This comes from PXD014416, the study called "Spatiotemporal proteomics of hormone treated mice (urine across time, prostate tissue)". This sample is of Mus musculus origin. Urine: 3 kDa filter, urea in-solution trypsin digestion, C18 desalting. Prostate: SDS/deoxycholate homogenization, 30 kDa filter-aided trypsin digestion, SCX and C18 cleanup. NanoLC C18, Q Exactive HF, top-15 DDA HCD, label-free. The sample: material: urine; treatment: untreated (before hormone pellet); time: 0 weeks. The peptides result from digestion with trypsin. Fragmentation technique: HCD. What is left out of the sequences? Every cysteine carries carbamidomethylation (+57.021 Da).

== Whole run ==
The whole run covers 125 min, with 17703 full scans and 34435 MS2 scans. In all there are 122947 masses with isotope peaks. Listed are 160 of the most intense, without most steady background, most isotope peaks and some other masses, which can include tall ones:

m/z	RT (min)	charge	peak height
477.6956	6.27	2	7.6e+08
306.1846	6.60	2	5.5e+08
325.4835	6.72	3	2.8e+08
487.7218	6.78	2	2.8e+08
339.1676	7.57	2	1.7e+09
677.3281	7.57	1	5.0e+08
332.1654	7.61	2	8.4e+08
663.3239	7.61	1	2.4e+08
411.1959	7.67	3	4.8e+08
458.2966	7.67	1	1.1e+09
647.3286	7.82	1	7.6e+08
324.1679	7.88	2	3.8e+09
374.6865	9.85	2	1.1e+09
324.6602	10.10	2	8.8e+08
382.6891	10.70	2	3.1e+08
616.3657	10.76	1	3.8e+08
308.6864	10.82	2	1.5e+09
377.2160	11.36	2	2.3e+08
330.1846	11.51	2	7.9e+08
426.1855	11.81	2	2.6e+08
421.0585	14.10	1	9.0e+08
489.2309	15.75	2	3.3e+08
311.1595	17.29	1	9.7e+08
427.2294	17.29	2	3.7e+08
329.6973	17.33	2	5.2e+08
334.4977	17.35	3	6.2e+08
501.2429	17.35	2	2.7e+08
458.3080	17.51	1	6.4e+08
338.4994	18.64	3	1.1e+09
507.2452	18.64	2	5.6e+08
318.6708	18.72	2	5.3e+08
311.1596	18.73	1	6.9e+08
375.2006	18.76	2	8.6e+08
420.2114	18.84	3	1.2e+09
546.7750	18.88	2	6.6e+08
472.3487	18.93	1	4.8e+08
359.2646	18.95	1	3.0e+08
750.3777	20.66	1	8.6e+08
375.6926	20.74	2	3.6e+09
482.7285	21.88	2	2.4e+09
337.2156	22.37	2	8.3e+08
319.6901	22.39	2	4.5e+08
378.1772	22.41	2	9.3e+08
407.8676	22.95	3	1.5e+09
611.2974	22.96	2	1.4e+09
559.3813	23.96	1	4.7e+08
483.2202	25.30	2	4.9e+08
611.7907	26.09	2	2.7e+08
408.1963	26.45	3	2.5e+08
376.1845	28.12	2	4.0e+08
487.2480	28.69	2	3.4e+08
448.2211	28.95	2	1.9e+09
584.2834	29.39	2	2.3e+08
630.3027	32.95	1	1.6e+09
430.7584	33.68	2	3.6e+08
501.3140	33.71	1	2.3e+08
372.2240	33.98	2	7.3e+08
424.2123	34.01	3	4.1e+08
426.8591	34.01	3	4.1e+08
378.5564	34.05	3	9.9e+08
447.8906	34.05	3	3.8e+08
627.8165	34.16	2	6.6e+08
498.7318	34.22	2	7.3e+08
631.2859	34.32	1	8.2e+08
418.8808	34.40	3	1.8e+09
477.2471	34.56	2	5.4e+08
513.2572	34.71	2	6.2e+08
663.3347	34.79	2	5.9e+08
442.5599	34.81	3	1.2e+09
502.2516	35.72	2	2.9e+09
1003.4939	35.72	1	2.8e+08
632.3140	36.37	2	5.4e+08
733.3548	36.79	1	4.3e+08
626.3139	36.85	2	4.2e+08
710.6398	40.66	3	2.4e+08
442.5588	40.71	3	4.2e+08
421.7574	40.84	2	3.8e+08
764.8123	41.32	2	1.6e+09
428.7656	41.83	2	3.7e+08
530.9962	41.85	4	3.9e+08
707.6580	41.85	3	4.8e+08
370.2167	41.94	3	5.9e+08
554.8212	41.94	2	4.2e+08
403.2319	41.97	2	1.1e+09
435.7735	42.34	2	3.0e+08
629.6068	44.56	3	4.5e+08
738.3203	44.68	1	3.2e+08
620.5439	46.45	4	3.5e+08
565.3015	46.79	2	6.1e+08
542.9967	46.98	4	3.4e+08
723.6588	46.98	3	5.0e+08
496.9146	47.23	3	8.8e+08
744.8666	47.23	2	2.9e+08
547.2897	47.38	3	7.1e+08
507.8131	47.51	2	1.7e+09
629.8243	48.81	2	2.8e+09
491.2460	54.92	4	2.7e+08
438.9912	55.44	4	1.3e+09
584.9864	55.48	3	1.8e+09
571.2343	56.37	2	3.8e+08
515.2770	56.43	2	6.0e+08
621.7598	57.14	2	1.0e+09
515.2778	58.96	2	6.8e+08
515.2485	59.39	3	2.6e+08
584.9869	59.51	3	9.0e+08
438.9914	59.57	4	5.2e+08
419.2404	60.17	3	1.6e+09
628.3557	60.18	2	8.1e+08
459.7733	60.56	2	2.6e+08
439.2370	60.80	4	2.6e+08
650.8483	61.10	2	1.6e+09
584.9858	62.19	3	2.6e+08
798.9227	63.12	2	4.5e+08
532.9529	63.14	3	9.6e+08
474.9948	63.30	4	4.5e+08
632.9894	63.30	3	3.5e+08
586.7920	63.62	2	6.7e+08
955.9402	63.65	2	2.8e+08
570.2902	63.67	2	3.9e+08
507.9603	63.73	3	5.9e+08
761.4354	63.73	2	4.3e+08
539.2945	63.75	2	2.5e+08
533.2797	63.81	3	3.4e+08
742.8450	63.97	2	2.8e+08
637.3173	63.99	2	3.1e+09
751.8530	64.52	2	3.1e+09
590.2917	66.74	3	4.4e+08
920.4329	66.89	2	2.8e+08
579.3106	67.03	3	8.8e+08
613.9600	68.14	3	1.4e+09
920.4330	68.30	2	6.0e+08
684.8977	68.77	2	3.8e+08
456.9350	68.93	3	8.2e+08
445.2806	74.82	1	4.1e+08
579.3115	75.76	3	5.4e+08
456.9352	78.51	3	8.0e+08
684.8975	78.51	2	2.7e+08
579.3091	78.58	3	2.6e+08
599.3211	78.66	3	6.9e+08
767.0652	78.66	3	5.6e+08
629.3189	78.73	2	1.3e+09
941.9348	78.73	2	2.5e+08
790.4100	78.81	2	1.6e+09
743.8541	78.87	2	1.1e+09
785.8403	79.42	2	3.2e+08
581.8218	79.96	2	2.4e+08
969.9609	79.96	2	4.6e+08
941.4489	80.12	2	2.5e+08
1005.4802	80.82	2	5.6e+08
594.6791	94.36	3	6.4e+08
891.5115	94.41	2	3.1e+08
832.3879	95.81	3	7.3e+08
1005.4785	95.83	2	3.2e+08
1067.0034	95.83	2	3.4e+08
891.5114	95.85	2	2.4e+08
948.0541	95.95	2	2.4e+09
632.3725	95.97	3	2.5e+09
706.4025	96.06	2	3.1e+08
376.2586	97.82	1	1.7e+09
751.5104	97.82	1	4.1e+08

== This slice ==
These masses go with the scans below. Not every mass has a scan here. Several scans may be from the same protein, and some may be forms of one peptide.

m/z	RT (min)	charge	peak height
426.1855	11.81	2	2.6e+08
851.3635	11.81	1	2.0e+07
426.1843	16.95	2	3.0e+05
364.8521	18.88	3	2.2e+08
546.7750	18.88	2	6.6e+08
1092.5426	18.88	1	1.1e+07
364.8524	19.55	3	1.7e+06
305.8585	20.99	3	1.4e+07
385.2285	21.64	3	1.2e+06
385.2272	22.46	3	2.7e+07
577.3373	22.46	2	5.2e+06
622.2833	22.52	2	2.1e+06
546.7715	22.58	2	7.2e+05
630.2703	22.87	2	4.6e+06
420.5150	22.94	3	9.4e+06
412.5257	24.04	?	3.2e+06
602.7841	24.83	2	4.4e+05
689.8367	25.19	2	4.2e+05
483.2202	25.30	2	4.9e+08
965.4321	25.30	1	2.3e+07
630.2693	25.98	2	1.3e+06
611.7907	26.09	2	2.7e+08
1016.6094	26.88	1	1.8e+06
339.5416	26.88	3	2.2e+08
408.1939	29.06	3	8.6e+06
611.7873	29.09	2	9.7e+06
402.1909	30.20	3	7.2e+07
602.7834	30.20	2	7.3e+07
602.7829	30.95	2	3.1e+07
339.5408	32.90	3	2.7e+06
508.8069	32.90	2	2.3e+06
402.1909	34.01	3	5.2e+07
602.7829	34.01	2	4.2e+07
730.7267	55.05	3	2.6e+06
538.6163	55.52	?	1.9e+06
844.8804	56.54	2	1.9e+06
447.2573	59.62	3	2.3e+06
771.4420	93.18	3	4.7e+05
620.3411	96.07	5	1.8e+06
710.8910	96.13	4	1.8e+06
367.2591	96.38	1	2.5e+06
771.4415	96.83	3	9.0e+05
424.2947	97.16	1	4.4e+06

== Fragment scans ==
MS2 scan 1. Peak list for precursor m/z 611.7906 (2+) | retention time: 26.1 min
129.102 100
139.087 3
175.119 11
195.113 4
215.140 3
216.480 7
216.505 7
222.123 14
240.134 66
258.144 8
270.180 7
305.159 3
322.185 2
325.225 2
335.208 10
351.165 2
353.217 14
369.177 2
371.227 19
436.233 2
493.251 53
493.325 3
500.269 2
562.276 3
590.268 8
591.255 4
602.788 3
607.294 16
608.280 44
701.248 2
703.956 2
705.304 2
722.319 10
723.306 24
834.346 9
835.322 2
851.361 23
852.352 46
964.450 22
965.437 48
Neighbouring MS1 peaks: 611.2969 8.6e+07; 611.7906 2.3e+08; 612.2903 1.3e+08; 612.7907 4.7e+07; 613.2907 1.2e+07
Peak identities:
175.12	y1
322.19	y2
436.23	y3
493.25	y4
608.28	y5
723.31	y6
852.35	y7
965.44	y8
258.14	b2
371.23	b3
500.27	b4
305.16	y2-NH3
591.26	y5-NH3
705.30	y6-H2O
834.35	y7-H2O
835.32	y7-NH3
240.13	b2-H2O
353.22	b3-H2O
602.79	precursor-H2O++
Suggested sequence: EKIEDN[Deamidated]GNFR (very strong)

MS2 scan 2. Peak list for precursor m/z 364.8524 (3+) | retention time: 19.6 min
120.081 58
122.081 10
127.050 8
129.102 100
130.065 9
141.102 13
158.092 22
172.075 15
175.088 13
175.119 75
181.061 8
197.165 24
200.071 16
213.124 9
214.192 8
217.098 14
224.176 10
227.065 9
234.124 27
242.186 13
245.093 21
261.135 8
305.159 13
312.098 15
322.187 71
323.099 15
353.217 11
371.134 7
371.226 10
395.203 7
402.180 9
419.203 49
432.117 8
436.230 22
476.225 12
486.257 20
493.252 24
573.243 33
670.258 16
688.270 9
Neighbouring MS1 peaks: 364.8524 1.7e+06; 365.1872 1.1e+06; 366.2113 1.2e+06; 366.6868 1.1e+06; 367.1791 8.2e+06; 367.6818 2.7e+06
Relative to scan 1, the neutral mass is about 130.03 Da lighter. The peaks in common include scan 1's y1, y2, y3 and y4.
Peak identities:
175.12	y1
322.19	y2
436.23	y3
493.25	y4
242.19	b2
371.23	b3
486.26	b4
158.09	y1-NH3
305.16	y2-NH3
419.20	y3-NH3
476.23	y4-NH3
224.18	b2-H2O
353.22	b3-H2O
214.19	a2
120.08	imm. F
Suggested sequence: KIEDNGNFR (very strong)

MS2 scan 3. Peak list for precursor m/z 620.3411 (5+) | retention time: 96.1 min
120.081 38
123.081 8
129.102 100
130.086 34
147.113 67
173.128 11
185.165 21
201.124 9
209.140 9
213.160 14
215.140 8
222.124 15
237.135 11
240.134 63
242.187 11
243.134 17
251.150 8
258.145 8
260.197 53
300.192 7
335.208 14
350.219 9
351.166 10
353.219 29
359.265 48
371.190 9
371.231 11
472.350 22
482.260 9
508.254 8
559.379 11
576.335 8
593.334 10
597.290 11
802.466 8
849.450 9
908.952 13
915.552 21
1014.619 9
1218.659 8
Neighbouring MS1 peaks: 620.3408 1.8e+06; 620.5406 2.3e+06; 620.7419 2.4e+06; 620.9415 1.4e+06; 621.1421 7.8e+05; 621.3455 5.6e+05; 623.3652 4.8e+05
Peak identities:
147.11	y1
260.20	y2
359.27	y3
472.35	y4
559.38	y5
802.47	y7
915.55	y8
1014.62	y9
258.15	b2
371.23	b3
129.10	y1-H2O
130.09	y1-NH3
242.19	y2-H2O
240.13	b2-H2O
353.22	b3-H2O
482.26	b4-H2O
597.29	b5-H2O
908.95	b15-NH3++
173.13	internal SL-CO
185.17	internal VL-CO
201.12	internal SL
209.14	internal HV-CO
213.16	internal VL
215.14	internal IE-CO
237.14	internal HV
243.13	internal IE
251.15	internal IH
300.19	internal SLV
350.22	internal IHV
371.19	internal LEQ
508.25	internal EQIH
120.08	imm. F
Suggested sequence: EKIEDNGNFRLFLEQIHVLENSLVLK (strong)

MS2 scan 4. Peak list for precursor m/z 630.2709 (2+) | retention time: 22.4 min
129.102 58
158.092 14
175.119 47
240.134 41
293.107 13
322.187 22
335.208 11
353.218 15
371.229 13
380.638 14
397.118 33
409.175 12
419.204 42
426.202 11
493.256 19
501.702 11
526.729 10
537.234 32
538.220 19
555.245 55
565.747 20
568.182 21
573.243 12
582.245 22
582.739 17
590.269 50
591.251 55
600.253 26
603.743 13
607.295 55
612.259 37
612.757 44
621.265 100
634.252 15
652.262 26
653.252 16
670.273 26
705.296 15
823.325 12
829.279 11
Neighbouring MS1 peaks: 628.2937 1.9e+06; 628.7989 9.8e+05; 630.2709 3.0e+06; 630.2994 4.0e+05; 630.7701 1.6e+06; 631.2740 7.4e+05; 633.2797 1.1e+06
Peak identities: nothing assigned
Suggested sequence: unknown

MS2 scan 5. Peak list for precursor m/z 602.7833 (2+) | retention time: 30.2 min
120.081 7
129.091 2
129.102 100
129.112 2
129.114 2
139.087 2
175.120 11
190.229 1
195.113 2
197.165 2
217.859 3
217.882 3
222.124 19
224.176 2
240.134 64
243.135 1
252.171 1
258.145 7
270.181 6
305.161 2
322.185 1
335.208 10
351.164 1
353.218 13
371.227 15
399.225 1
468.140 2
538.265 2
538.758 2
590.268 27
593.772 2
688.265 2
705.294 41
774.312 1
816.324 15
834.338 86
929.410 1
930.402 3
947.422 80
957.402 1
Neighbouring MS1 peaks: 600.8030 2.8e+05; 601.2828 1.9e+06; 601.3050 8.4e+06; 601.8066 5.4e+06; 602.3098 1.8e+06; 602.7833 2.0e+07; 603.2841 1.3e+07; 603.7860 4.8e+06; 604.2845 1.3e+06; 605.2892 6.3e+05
Peak identities:
175.12	y1
322.19	y2
590.27	y5
705.29	y6
834.34	y7
947.42	y8
538.27	y9++
258.15	b2
371.23	b3
305.16	y2-NH3
688.27	y6-NH3
816.32	y7-H2O
929.41	y8-H2O
930.40	y8-NH3
240.13	b2-H2O
353.22	b3-H2O
593.77	precursor-H2O++
243.14	internal IE
120.08	imm. F
129.11	imm. R
Suggested sequence: EKIEDN[Ammonia-loss]GNFR (very weak); alternatively EKIEDNGN[Ammonia-loss]FR (very weak)
Positional isomers that this scan does not fully resolve.

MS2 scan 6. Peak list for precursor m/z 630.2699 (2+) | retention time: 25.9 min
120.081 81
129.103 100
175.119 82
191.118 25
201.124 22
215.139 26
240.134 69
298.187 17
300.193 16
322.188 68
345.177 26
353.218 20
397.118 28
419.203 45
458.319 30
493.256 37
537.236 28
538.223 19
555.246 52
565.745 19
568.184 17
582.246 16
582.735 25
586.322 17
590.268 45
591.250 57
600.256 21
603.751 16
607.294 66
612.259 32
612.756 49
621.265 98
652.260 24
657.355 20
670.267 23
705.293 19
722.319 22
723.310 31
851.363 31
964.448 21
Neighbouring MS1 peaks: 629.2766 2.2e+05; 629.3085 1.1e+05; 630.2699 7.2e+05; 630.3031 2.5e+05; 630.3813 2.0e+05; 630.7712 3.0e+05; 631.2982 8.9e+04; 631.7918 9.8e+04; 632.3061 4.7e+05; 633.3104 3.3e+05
Relative to scan 1, this peptide measures about 36.96 Da heavier. Shared peaks include scan 1's y1, y2 and y4.
Peak identities:
175.12	y1
322.19	y2
493.26	y4
607.29	y5
722.32	y6
851.36	y7
964.45	y8
538.22	b4
419.20	y3-NH3
590.27	y5-NH3
705.29	y6-NH3
621.27	precursor-H2O++
120.08	imm. F
Suggested sequence: EKIEDNGNFR + a calcium ion in place of two protons (+37.947 Da) (site open) (moderate); alternatively KEIEDNGNFR with a calcium ion in place of two protons (+37.947 Da); the site is not settled (very weak)
The peaks leave doubt about the order of one residue pair.

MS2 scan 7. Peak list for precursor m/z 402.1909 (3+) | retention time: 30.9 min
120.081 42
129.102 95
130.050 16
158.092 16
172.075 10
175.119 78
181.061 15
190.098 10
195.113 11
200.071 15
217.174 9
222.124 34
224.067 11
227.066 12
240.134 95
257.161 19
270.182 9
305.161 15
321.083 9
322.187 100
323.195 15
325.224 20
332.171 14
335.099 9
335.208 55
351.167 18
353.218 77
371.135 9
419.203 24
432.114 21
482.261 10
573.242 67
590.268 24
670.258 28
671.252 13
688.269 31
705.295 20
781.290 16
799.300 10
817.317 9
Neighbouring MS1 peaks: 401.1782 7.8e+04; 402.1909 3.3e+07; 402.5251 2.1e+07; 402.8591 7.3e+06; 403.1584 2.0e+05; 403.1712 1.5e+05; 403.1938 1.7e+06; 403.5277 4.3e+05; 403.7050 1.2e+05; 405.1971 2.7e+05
Relative to scan 1, this peptide measures about 18.02 Da lighter. Recurring here: scan 1's y1 and y2. Moved by the same mass: scan 1's y5 to 590.27, y6 to 705.30.
Peak identities:
175.12	y1
322.19	y2
419.20	y3
590.27	y5
705.30	y6
158.09	y1-NH3
305.16	y2-NH3
573.24	y5-NH3
688.27	y6-NH3
817.32	y7-NH3
240.13	b2-H2O
353.22	b3-H2O
482.26	b4-H2O
120.08	imm. F
Suggested sequence: EKIEDNGN[Ammonia-loss]FR (weak); alternatively EKIEDN[Ammonia-loss]GNFR (very weak)
Positional isomers that this scan does not fully resolve.

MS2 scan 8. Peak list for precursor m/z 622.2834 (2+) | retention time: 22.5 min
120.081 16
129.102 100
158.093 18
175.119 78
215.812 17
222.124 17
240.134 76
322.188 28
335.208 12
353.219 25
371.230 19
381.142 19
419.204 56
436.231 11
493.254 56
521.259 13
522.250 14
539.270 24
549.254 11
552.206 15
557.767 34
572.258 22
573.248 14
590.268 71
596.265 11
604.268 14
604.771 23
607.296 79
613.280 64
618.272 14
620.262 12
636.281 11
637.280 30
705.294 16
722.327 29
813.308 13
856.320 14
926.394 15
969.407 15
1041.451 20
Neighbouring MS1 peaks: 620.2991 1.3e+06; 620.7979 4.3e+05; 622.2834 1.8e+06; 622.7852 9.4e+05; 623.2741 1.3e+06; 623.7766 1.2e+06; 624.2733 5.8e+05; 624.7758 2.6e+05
Relative to scan 1, the neutral mass is about 20.99 Da heavier. Shared peaks include that scan's b3, y1, y2, y3 and y4.
Peak identities:
175.12	y1
322.19	y2
436.23	y3
493.25	y4
607.30	y5
722.33	y6
557.77	y9++
371.23	b3
522.25	b4
637.28	b5
158.09	y1-NH3
419.20	y3-NH3
590.27	y5-NH3
705.29	y6-NH3
856.32	y7-NH3
969.41	y8-NH3
549.25	y9-NH3++
240.13	b2-H2O
353.22	b3-H2O
613.28	precursor-H2O++
120.08	imm. F
Suggested sequence: EKIEDNGNFR with a sodium ion in place of a proton (+21.982 Da) (unlocalised) (strong)

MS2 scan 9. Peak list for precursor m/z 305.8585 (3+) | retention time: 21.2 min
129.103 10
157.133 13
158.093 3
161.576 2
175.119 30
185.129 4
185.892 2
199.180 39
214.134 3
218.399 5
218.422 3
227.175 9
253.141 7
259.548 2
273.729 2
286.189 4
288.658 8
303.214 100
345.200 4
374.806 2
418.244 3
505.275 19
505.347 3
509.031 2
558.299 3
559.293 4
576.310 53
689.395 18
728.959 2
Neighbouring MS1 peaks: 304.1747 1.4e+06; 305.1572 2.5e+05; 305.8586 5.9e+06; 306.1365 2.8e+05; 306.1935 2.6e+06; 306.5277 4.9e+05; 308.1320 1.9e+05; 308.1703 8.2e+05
Peak identities:
175.12	y1
303.21	y2
418.24	y3
505.28	y4
253.14	y4++
576.31	y5
288.66	y5++
689.40	y6
345.20	y6++
227.18	b2
158.09	y1-NH3
286.19	y2-NH3
558.30	y5-H2O
199.18	a2
157.13	internal LA-CO
185.13	internal LA
Suggested sequence: ILLASDKR (weak); alternatively IILASDKR (weak)
Leucine and isoleucine cannot be told apart here.

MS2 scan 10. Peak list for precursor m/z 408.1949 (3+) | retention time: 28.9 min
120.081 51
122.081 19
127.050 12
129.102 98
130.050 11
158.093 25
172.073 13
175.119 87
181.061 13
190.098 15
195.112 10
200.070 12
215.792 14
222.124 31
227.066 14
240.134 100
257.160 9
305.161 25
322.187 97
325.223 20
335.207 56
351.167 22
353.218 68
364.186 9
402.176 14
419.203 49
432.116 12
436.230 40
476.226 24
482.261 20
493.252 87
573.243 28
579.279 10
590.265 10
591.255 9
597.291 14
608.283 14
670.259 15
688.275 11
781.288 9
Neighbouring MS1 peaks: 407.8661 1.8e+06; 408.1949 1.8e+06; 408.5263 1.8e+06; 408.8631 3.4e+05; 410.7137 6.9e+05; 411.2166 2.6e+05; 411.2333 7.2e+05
Same neutral mass as scan 1, in a different charge state, but 3 min later. The peaks in common include that scan's y1, y2, y3, y4 and y5.
Peak identities:
175.12	y1
322.19	y2
436.23	y3
493.25	y4
608.28	y5
158.09	y1-NH3
305.16	y2-NH3
419.20	y3-NH3
476.23	y4-NH3
591.26	y5-NH3
240.13	b2-H2O
353.22	b3-H2O
482.26	b4-H2O
597.29	b5-H2O
172.07	internal GN
120.08	imm. F
Suggested sequence: EKIEDN[Deamidated]GNFR (very strong)

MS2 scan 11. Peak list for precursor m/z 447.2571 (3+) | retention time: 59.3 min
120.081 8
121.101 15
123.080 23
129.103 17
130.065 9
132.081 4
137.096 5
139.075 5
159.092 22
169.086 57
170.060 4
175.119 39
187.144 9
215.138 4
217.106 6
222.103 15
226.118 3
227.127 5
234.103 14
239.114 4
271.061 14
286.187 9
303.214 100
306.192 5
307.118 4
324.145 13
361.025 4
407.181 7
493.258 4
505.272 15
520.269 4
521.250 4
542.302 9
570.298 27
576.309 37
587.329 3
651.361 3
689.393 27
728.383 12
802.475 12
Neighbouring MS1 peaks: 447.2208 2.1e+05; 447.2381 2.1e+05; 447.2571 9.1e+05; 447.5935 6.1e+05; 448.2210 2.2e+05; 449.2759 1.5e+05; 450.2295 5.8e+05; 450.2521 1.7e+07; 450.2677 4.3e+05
Peak identities:
175.12	y1
303.21	y2
505.27	y4
576.31	y5
689.39	y6
802.48	y7
324.15	b2
651.36	b5
286.19	y2-NH3
407.18	b3-H2O
520.27	b4-H2O
187.14	internal TI-CO
215.14	internal TI
239.11	internal HT
159.09	imm. W
Suggested sequence: WHTIILASDKR (strong)

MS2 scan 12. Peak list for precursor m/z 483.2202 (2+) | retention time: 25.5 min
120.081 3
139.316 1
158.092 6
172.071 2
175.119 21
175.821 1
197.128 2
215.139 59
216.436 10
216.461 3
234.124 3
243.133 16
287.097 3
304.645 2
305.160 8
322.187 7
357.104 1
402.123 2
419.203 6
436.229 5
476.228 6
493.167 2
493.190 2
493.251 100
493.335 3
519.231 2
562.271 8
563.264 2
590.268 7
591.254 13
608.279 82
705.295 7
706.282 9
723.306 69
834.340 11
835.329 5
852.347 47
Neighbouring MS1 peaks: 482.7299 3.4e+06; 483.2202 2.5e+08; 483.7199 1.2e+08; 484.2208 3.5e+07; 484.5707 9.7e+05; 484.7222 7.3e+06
Relative to scan 10, the neutral mass is about 257.14 Da lighter. The peaks in common include scan 10's y1, y2, y3, y4 and y5.
Peak identities:
175.12	y1
322.19	y2
436.23	y3
493.25	y4
608.28	y5
304.65	y5++
723.31	y6
852.35	y7
243.13	b2
158.09	y1-NH3
305.16	y2-NH3
419.20	y3-NH3
476.23	y4-NH3
591.25	y5-NH3
705.30	y6-H2O
706.28	y6-NH3
834.34	y7-H2O
835.33	y7-NH3
215.14	a2
172.07	internal GN
287.10	internal N[Deamidated]GN
402.12	internal DN[Deamidated]GN
120.08	imm. F
Suggested sequence: IEDN[Deamidated]GNFR (very strong)

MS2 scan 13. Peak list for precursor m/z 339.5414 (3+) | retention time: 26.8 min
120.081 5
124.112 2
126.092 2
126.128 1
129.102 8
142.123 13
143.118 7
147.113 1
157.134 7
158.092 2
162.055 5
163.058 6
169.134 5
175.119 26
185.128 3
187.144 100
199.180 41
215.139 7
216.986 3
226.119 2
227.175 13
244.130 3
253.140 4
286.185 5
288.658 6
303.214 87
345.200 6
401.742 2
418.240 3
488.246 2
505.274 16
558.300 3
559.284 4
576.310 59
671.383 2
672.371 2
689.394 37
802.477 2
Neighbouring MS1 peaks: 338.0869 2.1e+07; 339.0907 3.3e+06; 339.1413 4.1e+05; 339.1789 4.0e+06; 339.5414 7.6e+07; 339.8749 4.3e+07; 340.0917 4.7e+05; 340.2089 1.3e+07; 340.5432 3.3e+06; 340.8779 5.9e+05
Compared with scan 11, the neutral mass is about 323.15 Da lighter. Recurring here: that scan's y1, y2, y4, y5, y6 and y7.
Peak identities:
175.12	y1
303.21	y2
418.24	y3
505.27	y4
253.14	y4++
576.31	y5
288.66	y5++
689.39	y6
345.20	y6++
802.48	y7
401.74	y7++
215.14	b2
158.09	y1-NH3
286.19	y2-NH3
488.25	y4-NH3
558.30	y5-H2O
559.28	y5-NH3
671.38	y6-H2O
672.37	y6-NH3
187.14	a2
157.13	internal LA-CO
185.13	internal LA
199.18	internal II-CO
227.18	internal II
244.13	internal DK
Suggested sequence: TIILASDKR (very strong)

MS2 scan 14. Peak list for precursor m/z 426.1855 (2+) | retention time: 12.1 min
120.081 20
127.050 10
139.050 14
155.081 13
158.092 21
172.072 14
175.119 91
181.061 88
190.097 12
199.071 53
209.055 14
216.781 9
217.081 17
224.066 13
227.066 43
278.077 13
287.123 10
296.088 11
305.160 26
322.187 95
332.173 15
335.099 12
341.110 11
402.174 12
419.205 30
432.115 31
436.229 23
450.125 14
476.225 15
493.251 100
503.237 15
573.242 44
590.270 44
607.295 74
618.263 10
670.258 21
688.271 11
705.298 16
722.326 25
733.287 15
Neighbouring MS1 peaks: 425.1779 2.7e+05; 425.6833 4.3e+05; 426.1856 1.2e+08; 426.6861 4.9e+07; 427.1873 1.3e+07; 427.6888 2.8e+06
Relative to scan 2, this peptide measures about 241.18 Da lighter. Recurring here: that scan's y1, y2, y3 and y4.
Peak identities:
175.12	y1
322.19	y2
436.23	y3
493.25	y4
607.30	y5
722.33	y6
158.09	y1-NH3
305.16	y2-NH3
419.21	y3-NH3
476.23	y4-NH3
590.27	y5-NH3
705.30	y6-NH3
227.07	b2-H2O
341.11	b3-H2O
217.08	a2
172.07	internal NG
120.08	imm. F
Suggested sequence: EDNGNFR (very strong)

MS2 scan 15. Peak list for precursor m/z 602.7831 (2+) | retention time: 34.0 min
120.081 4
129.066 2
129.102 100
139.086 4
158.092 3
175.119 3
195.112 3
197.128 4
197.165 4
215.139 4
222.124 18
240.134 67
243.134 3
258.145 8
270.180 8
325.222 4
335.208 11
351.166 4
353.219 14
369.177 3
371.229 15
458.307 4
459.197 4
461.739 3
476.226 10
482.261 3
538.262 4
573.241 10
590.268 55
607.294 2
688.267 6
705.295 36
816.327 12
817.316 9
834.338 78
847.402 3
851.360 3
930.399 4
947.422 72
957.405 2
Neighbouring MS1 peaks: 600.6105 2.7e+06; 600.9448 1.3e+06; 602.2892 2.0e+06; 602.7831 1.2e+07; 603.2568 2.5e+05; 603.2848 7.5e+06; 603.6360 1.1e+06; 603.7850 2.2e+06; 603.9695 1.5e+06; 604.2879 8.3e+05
Compared with scan 1, the neutral mass is about 18.02 Da lighter. Recurring here: scan 1's b2, b3 and y1. Shifted by that mass: that scan's y5 to 590.27, y6 to 705.30, y7 to 834.34, y8 to 947.42.
Peak identities:
175.12	y1
476.23	y4
590.27	y5
705.30	y6
834.34	y7
947.42	y8
538.26	y9++
258.15	b2
371.23	b3
158.09	y1-NH3
459.20	y4-NH3
573.24	y5-NH3
688.27	y6-NH3
816.33	y7-H2O
817.32	y7-NH3
930.40	y8-NH3
240.13	b2-H2O
353.22	b3-H2O
482.26	b4-H2O
215.14	internal IE-CO
243.13	internal IE
120.08	imm. F
Suggested sequence: EKIEDNGN[Ammonia-loss]FR (moderate)

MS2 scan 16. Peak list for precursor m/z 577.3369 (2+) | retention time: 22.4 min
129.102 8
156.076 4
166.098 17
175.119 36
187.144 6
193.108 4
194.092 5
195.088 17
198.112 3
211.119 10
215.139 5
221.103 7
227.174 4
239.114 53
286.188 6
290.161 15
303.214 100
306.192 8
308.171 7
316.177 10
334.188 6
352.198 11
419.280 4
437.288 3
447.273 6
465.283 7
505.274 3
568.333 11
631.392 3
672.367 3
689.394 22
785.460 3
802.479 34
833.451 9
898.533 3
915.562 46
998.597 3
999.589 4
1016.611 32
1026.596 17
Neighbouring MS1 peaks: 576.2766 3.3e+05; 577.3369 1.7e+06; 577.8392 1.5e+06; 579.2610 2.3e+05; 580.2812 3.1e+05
Compared with scan 13, the neutral mass is about 137.06 Da heavier. Recurring here: that scan's y1, y2, y4, y6 and y7. Moved by the same mass: that scan's b2 to 352.20 (b3 here).
Peak identities:
175.12	y1
303.21	y2
505.27	y4
689.39	y6
802.48	y7
915.56	y8
1016.61	y9
239.11	b2
352.20	b3
465.28	b4
286.19	y2-NH3
672.37	y6-NH3
898.53	y8-NH3
998.60	y9-H2O
999.59	y9-NH3
221.10	b2-H2O
334.19	b3-H2O
447.27	b4-H2O
631.39	b6-H2O
833.45	b8-H2O
211.12	a2
437.29	a4
568.33	precursor-H2O++
187.14	internal TI-CO
215.14	internal TI
227.17	internal II
Suggested sequence: HTIILASDKR (very strong)

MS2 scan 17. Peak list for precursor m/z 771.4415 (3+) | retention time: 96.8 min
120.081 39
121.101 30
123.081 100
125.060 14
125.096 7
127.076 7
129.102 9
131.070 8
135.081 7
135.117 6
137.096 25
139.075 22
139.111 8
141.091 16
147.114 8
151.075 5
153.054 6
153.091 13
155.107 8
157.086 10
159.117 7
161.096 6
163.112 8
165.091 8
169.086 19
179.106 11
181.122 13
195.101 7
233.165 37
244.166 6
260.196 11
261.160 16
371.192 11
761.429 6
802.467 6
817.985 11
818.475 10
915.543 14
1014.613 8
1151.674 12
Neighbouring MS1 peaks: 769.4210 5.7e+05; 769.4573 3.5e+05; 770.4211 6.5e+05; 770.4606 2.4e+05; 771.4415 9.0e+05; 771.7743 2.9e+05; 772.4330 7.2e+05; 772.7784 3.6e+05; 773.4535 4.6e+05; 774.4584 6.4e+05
Compared with scan 3, the neutral mass is about 785.37 Da lighter. Recurring here: scan 3's y1, y2, y7, y8 and y9.
Peak identities:
147.11	y1
260.20	y2
802.47	y7
915.54	y8
1014.61	y9
1151.67	y10
761.43	y13++
817.99	y14++
129.10	y1-H2O
120.08	imm. F
Suggested sequence: NFRLFLEQIHVLENSLVLK (strong)

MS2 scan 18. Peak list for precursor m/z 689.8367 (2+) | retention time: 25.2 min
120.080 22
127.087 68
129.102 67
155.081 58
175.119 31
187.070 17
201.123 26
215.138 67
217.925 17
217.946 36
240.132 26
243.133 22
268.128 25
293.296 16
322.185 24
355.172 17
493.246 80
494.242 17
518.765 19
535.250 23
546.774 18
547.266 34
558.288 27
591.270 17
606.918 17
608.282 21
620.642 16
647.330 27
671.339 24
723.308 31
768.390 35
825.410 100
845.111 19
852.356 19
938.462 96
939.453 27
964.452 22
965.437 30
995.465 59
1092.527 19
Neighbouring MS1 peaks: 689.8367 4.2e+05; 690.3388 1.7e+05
Against scan 1, this peptide measures about 156.09 Da heavier. The peaks in common include that scan's y1, y2, y4, y5, y6, y7 and y8.
Peak identities:
175.12	y1
322.19	y2
493.25	y4
608.28	y5
723.31	y6
852.36	y7
965.44	y8
547.27	y9++
120.08	imm. F
Suggested sequence: REKIEDN[Deamidated]GNFR (very strong)

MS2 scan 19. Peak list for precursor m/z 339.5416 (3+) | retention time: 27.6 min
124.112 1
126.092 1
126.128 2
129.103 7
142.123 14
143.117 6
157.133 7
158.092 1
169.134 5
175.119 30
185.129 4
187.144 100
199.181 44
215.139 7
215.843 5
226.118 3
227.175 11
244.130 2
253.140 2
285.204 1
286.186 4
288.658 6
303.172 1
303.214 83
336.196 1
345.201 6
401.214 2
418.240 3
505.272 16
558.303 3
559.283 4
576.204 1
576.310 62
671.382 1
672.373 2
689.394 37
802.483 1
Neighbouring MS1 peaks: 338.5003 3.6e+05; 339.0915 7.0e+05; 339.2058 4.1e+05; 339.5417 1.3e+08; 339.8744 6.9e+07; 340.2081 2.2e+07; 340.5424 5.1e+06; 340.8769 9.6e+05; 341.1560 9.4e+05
The same precursor as scan 13. Shared peaks include scan 13's y3, y4, y4++, y5, y5++, y6, y6++ and y7.
Peak identities:
175.12	y1
303.21	y2
418.24	y3
505.27	y4
253.14	y4++
576.31	y5
288.66	y5++
689.39	y6
345.20	y6++
802.48	y7
215.14	b2
158.09	y1-NH3
285.20	y2-H2O
286.19	y2-NH3
401.21	y3-NH3
558.30	y5-H2O
559.28	y5-NH3
671.38	y6-H2O
672.37	y6-NH3
336.20	y6-H2O++
187.14	a2
157.13	internal LA-CO
185.13	internal LA
199.18	internal II-CO
227.18	internal II
244.13	internal DK
Suggested sequence: TIILASDKR (very strong)

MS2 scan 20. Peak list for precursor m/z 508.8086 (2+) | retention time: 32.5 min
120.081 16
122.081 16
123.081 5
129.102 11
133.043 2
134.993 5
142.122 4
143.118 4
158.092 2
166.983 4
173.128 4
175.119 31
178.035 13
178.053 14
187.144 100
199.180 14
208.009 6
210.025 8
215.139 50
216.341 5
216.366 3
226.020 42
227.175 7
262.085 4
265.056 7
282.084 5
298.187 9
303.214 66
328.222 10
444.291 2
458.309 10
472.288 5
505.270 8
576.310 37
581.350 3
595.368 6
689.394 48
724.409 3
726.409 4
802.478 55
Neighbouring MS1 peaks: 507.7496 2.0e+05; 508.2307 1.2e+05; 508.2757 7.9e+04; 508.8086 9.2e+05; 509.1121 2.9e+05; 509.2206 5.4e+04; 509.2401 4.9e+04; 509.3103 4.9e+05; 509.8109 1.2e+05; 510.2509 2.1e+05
Same neutral mass as scan 13, in a different charge state, but 6 min later. Recurring here: scan 13's b2, y1, y2, y4, y5, y6 and y7.
Peak identities:
175.12	y1
303.21	y2
505.27	y4
576.31	y5
689.39	y6
802.48	y7
215.14	b2
328.22	b3
158.09	y1-NH3
187.14	a2
199.18	internal II-CO
227.18	internal II
Suggested sequence: TIILASDKR (very strong)

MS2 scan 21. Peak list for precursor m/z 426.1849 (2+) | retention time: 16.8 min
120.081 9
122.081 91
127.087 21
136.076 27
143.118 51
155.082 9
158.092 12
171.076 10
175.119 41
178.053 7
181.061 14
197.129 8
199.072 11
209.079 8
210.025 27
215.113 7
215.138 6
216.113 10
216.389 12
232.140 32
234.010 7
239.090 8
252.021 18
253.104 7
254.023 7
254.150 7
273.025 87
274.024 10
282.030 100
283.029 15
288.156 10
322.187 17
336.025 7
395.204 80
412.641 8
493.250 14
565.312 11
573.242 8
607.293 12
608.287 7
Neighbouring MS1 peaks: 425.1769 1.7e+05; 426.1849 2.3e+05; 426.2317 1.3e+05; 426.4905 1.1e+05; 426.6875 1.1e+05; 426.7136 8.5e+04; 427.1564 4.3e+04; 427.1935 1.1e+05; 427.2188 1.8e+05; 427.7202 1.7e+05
Same precursor as scan 14, but 5 min later. Shared peaks include scan 14's y1, y2, y4 and y5.
Peak identities:
175.12	y1
322.19	y2
493.25	y4
607.29	y5
158.09	y1-NH3
120.08	imm. F
Suggested sequence: EDNGNFR (moderate)

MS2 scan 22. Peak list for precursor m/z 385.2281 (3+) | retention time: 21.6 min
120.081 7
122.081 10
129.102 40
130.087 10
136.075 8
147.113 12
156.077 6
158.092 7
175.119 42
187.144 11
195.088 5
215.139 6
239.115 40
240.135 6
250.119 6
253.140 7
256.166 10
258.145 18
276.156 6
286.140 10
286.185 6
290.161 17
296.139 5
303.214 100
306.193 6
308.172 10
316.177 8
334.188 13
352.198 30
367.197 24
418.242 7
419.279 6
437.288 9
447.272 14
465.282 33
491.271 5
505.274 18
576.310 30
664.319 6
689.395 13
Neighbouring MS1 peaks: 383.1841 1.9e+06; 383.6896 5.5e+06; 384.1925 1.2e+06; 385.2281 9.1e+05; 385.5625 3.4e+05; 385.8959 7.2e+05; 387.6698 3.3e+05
The same neutral mass as scan 16, at another charge. The peaks in common include that scan's b2, b3, b4, y1, y2, y4 and y6.
Peak identities:
175.12	y1
303.21	y2
418.24	y3
505.27	y4
253.14	y4++
576.31	y5
689.40	y6
239.12	b2
352.20	b3
465.28	b4
158.09	y1-NH3
286.19	y2-NH3
334.19	b3-H2O
447.27	b4-H2O
437.29	a4
187.14	internal TI-CO
215.14	internal TI
Suggested sequence: HTIILASDKR (very strong)

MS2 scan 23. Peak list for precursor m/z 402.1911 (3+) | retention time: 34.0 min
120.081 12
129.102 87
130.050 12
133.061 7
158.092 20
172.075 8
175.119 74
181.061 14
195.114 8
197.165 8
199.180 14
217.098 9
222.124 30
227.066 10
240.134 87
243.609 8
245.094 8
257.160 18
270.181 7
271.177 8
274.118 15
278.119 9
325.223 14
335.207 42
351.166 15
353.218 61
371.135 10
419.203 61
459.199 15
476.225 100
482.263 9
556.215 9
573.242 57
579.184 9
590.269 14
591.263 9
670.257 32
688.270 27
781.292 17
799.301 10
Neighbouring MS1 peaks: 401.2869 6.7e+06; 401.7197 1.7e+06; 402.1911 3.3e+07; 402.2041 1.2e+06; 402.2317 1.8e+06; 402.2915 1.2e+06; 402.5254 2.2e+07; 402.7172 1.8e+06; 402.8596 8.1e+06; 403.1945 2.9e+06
Peak identities:
175.12	y1
419.20	y3
476.23	y4
590.27	y5
158.09	y1-NH3
459.20	y4-NH3
573.24	y5-NH3
688.27	y6-NH3
240.13	b2-H2O
353.22	b3-H2O
482.26	b4-H2O
217.10	internal N[Ammonia-loss]F-CO
245.09	internal N[Ammonia-loss]F
120.08	imm. F
Suggested sequence: EKIEDNGN[Ammonia-loss]FR (weak)

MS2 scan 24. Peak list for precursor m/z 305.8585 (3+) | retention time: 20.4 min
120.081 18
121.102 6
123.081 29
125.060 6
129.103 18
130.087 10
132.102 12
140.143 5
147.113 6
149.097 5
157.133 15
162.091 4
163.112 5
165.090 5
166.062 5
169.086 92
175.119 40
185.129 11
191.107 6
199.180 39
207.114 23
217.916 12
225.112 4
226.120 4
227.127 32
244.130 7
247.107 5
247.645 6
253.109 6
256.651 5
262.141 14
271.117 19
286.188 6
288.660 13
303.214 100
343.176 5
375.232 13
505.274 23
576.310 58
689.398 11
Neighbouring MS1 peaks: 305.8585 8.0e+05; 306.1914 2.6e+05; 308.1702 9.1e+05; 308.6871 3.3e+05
Peak identities:
175.12	y1
303.21	y2
505.27	y4
576.31	y5
288.66	y5++
689.40	y6
286.19	y2-NH3
199.18	a2
157.13	internal LA-CO
185.13	internal LA
244.13	internal DK
Suggested sequence: ILLASDKR (weak); alternatively IILASDKR (weak)
Leucine and isoleucine cannot be told apart here.

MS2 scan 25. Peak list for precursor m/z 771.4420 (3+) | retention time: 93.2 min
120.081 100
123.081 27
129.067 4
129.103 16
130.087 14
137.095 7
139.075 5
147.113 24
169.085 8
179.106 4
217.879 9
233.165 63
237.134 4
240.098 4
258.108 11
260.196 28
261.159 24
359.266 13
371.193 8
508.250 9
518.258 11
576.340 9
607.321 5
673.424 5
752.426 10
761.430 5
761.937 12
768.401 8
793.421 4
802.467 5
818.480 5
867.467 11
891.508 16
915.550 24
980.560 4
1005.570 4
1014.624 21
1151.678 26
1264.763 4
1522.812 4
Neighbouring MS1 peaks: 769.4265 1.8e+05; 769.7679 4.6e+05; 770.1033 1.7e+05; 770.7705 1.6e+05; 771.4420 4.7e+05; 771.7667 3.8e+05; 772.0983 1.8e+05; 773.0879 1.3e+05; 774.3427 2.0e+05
Same precursor as scan 17, but 4 min earlier. The peaks in common include that scan's y1, y2, y7, y8, y9, y10 and y13++.
Peak identities:
147.11	y1
260.20	y2
359.27	y3
673.42	y6
802.47	y7
915.55	y8
1014.62	y9
1151.68	y10
576.34	y10++
1264.76	y11
761.43	y13++
891.51	y15++
129.10	y1-H2O
130.09	y1-NH3
752.43	y13-H2O++
233.17	internal LF-CO
237.13	internal HV
240.10	internal EQ-H2O
258.11	internal EQ
261.16	internal LF
371.19	internal LEQ
508.25	internal EQIH
518.26	internal FLEQ
120.08	imm. F
Suggested sequence: NFRLFLEQIHVLENSLVLK (very strong)

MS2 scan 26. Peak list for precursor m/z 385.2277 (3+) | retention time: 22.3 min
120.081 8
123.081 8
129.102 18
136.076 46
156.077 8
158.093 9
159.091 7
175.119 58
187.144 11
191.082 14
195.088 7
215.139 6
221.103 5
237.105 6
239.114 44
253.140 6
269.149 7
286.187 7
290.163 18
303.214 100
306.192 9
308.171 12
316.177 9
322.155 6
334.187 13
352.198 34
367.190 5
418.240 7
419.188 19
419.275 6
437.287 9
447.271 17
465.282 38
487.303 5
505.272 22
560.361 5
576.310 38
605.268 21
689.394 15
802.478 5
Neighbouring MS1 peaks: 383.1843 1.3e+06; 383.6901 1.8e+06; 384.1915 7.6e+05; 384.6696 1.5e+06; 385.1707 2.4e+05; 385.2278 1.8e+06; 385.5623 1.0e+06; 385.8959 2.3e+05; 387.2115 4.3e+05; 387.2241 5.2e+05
Same precursor as scan 22. Recurring here: scan 22's b4, y1, y2, y3, y4, y4++, y5 and y6.
Peak identities:
175.12	y1
303.21	y2
418.24	y3
505.27	y4
253.14	y4++
576.31	y5
689.39	y6
802.48	y7
239.11	b2
352.20	b3
465.28	b4
158.09	y1-NH3
286.19	y2-NH3
221.10	b2-H2O
334.19	b3-H2O
447.27	b4-H2O
437.29	a4
187.14	internal TI-CO
215.14	internal TI
Suggested sequence: HTIILASDKR (very strong)

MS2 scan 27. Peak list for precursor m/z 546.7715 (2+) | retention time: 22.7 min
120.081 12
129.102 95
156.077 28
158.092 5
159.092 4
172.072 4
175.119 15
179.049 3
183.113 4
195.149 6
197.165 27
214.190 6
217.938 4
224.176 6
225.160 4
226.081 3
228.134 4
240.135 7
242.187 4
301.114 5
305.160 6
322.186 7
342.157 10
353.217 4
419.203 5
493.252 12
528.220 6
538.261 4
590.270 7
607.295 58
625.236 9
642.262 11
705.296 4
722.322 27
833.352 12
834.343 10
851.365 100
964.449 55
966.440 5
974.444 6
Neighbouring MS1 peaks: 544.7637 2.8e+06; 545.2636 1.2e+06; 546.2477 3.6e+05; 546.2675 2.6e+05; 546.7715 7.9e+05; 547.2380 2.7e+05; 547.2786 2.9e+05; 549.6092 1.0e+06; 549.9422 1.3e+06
Same neutral mass as scan 2, in a different charge state, but 3 min later. Recurring here: that scan's b2, y1, y2 and y4.
Peak identities:
175.12	y1
322.19	y2
493.25	y4
607.30	y5
722.32	y6
851.37	y7
964.45	y8
242.19	b2
158.09	y1-NH3
305.16	y2-NH3
419.20	y3-NH3
590.27	y5-NH3
705.30	y6-NH3
833.35	y7-H2O
834.34	y7-NH3
224.18	b2-H2O
225.16	b2-NH3
353.22	b3-H2O
214.19	a2
538.26	precursor-NH3++
172.07	internal NG
120.08	imm. F
Suggested sequence: KIEDNGNFR (strong)

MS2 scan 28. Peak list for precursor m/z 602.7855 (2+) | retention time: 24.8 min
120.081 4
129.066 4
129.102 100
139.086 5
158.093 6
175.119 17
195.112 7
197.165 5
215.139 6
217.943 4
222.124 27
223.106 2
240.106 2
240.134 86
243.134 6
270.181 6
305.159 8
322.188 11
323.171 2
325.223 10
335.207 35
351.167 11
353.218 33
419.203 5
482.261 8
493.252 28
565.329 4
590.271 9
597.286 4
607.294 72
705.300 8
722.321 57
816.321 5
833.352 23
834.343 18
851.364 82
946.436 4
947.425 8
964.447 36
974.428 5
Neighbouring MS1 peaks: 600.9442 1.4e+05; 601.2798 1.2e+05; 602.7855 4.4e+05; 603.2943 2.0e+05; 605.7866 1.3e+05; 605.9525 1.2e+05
Peak identities: nothing assigned
Suggested sequence: not identified

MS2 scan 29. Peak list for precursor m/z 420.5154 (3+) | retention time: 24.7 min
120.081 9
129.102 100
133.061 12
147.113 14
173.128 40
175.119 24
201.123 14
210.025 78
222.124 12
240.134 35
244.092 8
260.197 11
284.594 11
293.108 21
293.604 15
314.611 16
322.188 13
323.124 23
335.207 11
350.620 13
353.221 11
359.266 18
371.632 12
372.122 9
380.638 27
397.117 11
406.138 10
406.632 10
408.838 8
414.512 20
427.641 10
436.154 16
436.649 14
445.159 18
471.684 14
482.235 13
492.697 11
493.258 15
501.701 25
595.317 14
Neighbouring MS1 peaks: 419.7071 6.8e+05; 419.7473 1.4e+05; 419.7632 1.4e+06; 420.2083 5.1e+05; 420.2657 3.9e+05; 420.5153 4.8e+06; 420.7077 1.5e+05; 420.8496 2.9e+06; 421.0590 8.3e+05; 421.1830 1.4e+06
Peak identities:
175.12	y1
322.19	y2
380.64	y6++
445.16	y7++
501.70	y8++
371.63	y6-H2O++
372.12	y6-NH3++
436.15	y7-H2O++
436.65	y7-NH3++
492.70	y8-H2O++
240.13	b2-H2O
353.22	b3-H2O
414.51	precursor-H2O+++
120.08	imm. F
Suggested sequence: EKIEDNGNFR + a calcium ion in place of two protons (+37.947 Da) (site open) (strong)

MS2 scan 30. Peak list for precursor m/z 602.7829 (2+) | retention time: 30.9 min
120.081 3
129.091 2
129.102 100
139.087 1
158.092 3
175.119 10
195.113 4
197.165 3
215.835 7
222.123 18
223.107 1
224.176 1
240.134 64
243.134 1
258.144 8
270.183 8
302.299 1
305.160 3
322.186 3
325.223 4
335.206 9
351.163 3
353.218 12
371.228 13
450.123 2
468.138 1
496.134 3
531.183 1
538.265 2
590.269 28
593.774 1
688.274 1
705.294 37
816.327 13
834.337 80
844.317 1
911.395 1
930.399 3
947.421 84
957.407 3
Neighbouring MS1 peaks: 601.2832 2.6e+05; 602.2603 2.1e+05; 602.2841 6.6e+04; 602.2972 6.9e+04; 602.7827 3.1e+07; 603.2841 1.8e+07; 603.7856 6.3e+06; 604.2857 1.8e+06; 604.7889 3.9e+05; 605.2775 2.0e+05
Peak identities:
175.12	y1
322.19	y2
590.27	y5
705.29	y6
834.34	y7
947.42	y8
538.27	y9++
258.14	b2
371.23	b3
158.09	y1-NH3
305.16	y2-NH3
688.27	y6-NH3
816.33	y7-H2O
930.40	y8-NH3
240.13	b2-H2O
353.22	b3-H2O
593.77	precursor-H2O++
243.13	internal IE
120.08	imm. F
Suggested sequence: EKIEDNGN[Ammonia-loss]FR (very weak); alternatively EKIEDN[Ammonia-loss]GNFR (very weak)
Positional isomers that this scan does not fully resolve.

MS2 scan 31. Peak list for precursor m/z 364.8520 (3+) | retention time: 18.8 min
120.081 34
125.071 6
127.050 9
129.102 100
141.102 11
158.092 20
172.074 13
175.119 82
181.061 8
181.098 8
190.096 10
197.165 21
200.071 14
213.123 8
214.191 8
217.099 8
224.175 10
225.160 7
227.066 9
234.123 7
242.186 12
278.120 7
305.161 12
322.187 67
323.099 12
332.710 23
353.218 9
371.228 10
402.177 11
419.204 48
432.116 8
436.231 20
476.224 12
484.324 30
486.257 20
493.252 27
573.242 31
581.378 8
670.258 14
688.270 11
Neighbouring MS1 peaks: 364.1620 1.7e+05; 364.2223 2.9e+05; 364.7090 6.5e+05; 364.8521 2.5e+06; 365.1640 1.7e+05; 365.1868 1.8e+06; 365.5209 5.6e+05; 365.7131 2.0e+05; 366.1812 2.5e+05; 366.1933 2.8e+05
Same precursor as scan 2. Shared peaks include scan 2's b2, b3, b4, y1, y2, y3 and y4.
Peak identities:
175.12	y1
322.19	y2
436.23	y3
493.25	y4
242.19	b2
371.23	b3
486.26	b4
158.09	y1-NH3
305.16	y2-NH3
419.20	y3-NH3
476.22	y4-NH3
224.18	b2-H2O
225.16	b2-NH3
353.22	b3-H2O
214.19	a2
120.08	imm. F
Suggested sequence: KIEDNGNFR (very strong)

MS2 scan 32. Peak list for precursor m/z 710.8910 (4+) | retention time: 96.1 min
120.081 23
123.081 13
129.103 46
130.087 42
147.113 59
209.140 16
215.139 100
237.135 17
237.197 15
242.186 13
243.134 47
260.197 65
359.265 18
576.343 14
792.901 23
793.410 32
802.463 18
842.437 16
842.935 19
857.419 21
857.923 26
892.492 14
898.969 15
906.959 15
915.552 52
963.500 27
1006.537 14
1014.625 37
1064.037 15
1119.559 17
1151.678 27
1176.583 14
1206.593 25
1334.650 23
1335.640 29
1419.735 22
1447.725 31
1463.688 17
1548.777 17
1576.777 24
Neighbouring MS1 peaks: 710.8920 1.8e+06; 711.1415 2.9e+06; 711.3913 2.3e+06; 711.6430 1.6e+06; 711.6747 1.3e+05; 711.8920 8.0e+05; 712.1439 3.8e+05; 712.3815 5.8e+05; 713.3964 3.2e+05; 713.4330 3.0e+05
Compared with scan 3, the neutral mass is about 257.13 Da lighter. The peaks in common include scan 3's y1, y2, y3, y7, y8 and y9.
Peak identities:
147.11	y1
260.20	y2
359.27	y3
802.46	y7
915.55	y8
1014.63	y9
1151.68	y10
576.34	y10++
243.13	b2
1206.59	b10
1576.78	b13
963.50	b16++
129.10	y1-H2O
130.09	y1-NH3
242.19	y2-H2O
1176.58	b20-NH3++
215.14	a2
1548.78	a13
209.14	internal HV-CO
237.14	internal HV
120.08	imm. F
Suggested sequence: IEDNGNFRLFLEQIHVLENSLVLK (strong)

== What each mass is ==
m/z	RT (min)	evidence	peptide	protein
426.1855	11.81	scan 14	EDNGNFR	Mup11 (or a close relative)
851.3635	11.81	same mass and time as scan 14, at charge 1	EDNGNFR	Mup11 (or a close relative)
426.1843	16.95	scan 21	EDNGNFR (uncertain)	Mup11 (or a close relative), if the peptide is right
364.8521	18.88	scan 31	KIEDNGNFR	Mup11 (or a close relative)
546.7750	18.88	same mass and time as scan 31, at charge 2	KIEDNGNFR	Mup11 (or a close relative)
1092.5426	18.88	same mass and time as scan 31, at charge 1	KIEDNGNFR	Mup11 (or a close relative)
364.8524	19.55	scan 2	KIEDNGNFR	Mup11 (or a close relative)
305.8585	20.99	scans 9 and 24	ILLASDKR (I or L uncertain)	Mup11 (or a close relative)
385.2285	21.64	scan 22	HTIILASDKR	Mup11 (or a close relative)
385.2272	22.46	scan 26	HTIILASDKR	Mup11 (or a close relative)
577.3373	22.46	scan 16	HTIILASDKR	Mup11 (or a close relative)
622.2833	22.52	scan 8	EKIEDNGNFR with a sodium ion in place of a proton (+21.982 Da) (unlocalised)	Mup11 (or a close relative)
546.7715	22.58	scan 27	KIEDNGNFR	Mup11 (or a close relative)
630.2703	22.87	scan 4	unknown	-
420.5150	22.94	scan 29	EKIEDNGNFR plus a calcium ion in place of two protons (+37.947 Da), site not determined	Mup11 (or a close relative)
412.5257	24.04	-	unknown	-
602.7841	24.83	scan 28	unknown	-
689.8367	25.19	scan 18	REKIEDN[Deamidated]GNFR	Mup11 (or a close relative)
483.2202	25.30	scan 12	IEDN[Deamidated]GNFR	Mup11 (or a close relative)
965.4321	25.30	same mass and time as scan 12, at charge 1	IEDN[Deamidated]GNFR	Mup11 (or a close relative)
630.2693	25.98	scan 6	EKIEDNGNFR plus a calcium ion in place of two protons (+37.947 Da), site not determined (uncertain)	Mup11 (or a close relative), if the peptide is right
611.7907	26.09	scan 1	EKIEDN[Deamidated]GNFR	Mup11 (or a close relative)
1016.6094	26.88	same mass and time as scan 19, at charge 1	TIILASDKR	Mup11 (or a close relative)
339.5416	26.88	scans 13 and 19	TIILASDKR	Mup11 (or a close relative)
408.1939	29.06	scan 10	EKIEDN[Deamidated]GNFR	Mup11 (or a close relative)
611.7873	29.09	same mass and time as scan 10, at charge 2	EKIEDN[Deamidated]GNFR	Mup11 (or a close relative)
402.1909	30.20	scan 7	EKIEDNGN[Ammonia-loss]FR (uncertain)	Mup11 (or a close relative), if the peptide is right
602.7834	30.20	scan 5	EKIEDN[Ammonia-loss]GNFR (only a guess)	Mup11 (or a close relative), if the peptide is right
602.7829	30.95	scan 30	EKIEDNGN[Ammonia-loss]FR (only a guess)	Mup11 (or a close relative), if the peptide is right
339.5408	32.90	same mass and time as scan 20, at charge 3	TIILASDKR	Mup11 (or a close relative)
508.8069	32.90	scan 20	TIILASDKR	Mup11 (or a close relative)
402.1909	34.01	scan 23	EKIEDNGN[Ammonia-loss]FR (only a guess)	Mup11 (or a close relative), if the peptide is right
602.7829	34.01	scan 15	EKIEDNGN[Ammonia-loss]FR (uncertain)	Mup11 (or a close relative), if the peptide is right
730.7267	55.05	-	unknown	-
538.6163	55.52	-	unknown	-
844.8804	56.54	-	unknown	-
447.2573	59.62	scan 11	WHTIILASDKR	Mup11 (or a close relative)
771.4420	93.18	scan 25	NFRLFLEQIHVLENSLVLK	Mup11 (or a close relative)
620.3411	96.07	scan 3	EKIEDNGNFRLFLEQIHVLENSLVLK	Mup11 (or a close relative)
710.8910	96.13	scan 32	IEDNGNFRLFLEQIHVLENSLVLK	Mup11 (or a close relative)
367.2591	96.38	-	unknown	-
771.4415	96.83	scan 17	NFRLFLEQIHVLENSLVLK	Mup11 (or a close relative)
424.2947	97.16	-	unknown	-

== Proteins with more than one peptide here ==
- Scans 1, 2, 3, 8, 9, 10, 11, 12, 13, 14, 16, 17, 18, 19, 20, 22, 24, 25, 26, 27, 29, 31 and 32: 12 peptides of Major urinary protein 11 (Mup11, P04938). These scans cover residues 38-74 of its 181 residues. Each could also come from a close relative. Scans 5, 6, 7, 15, 21, 23 and 30 may belong here too.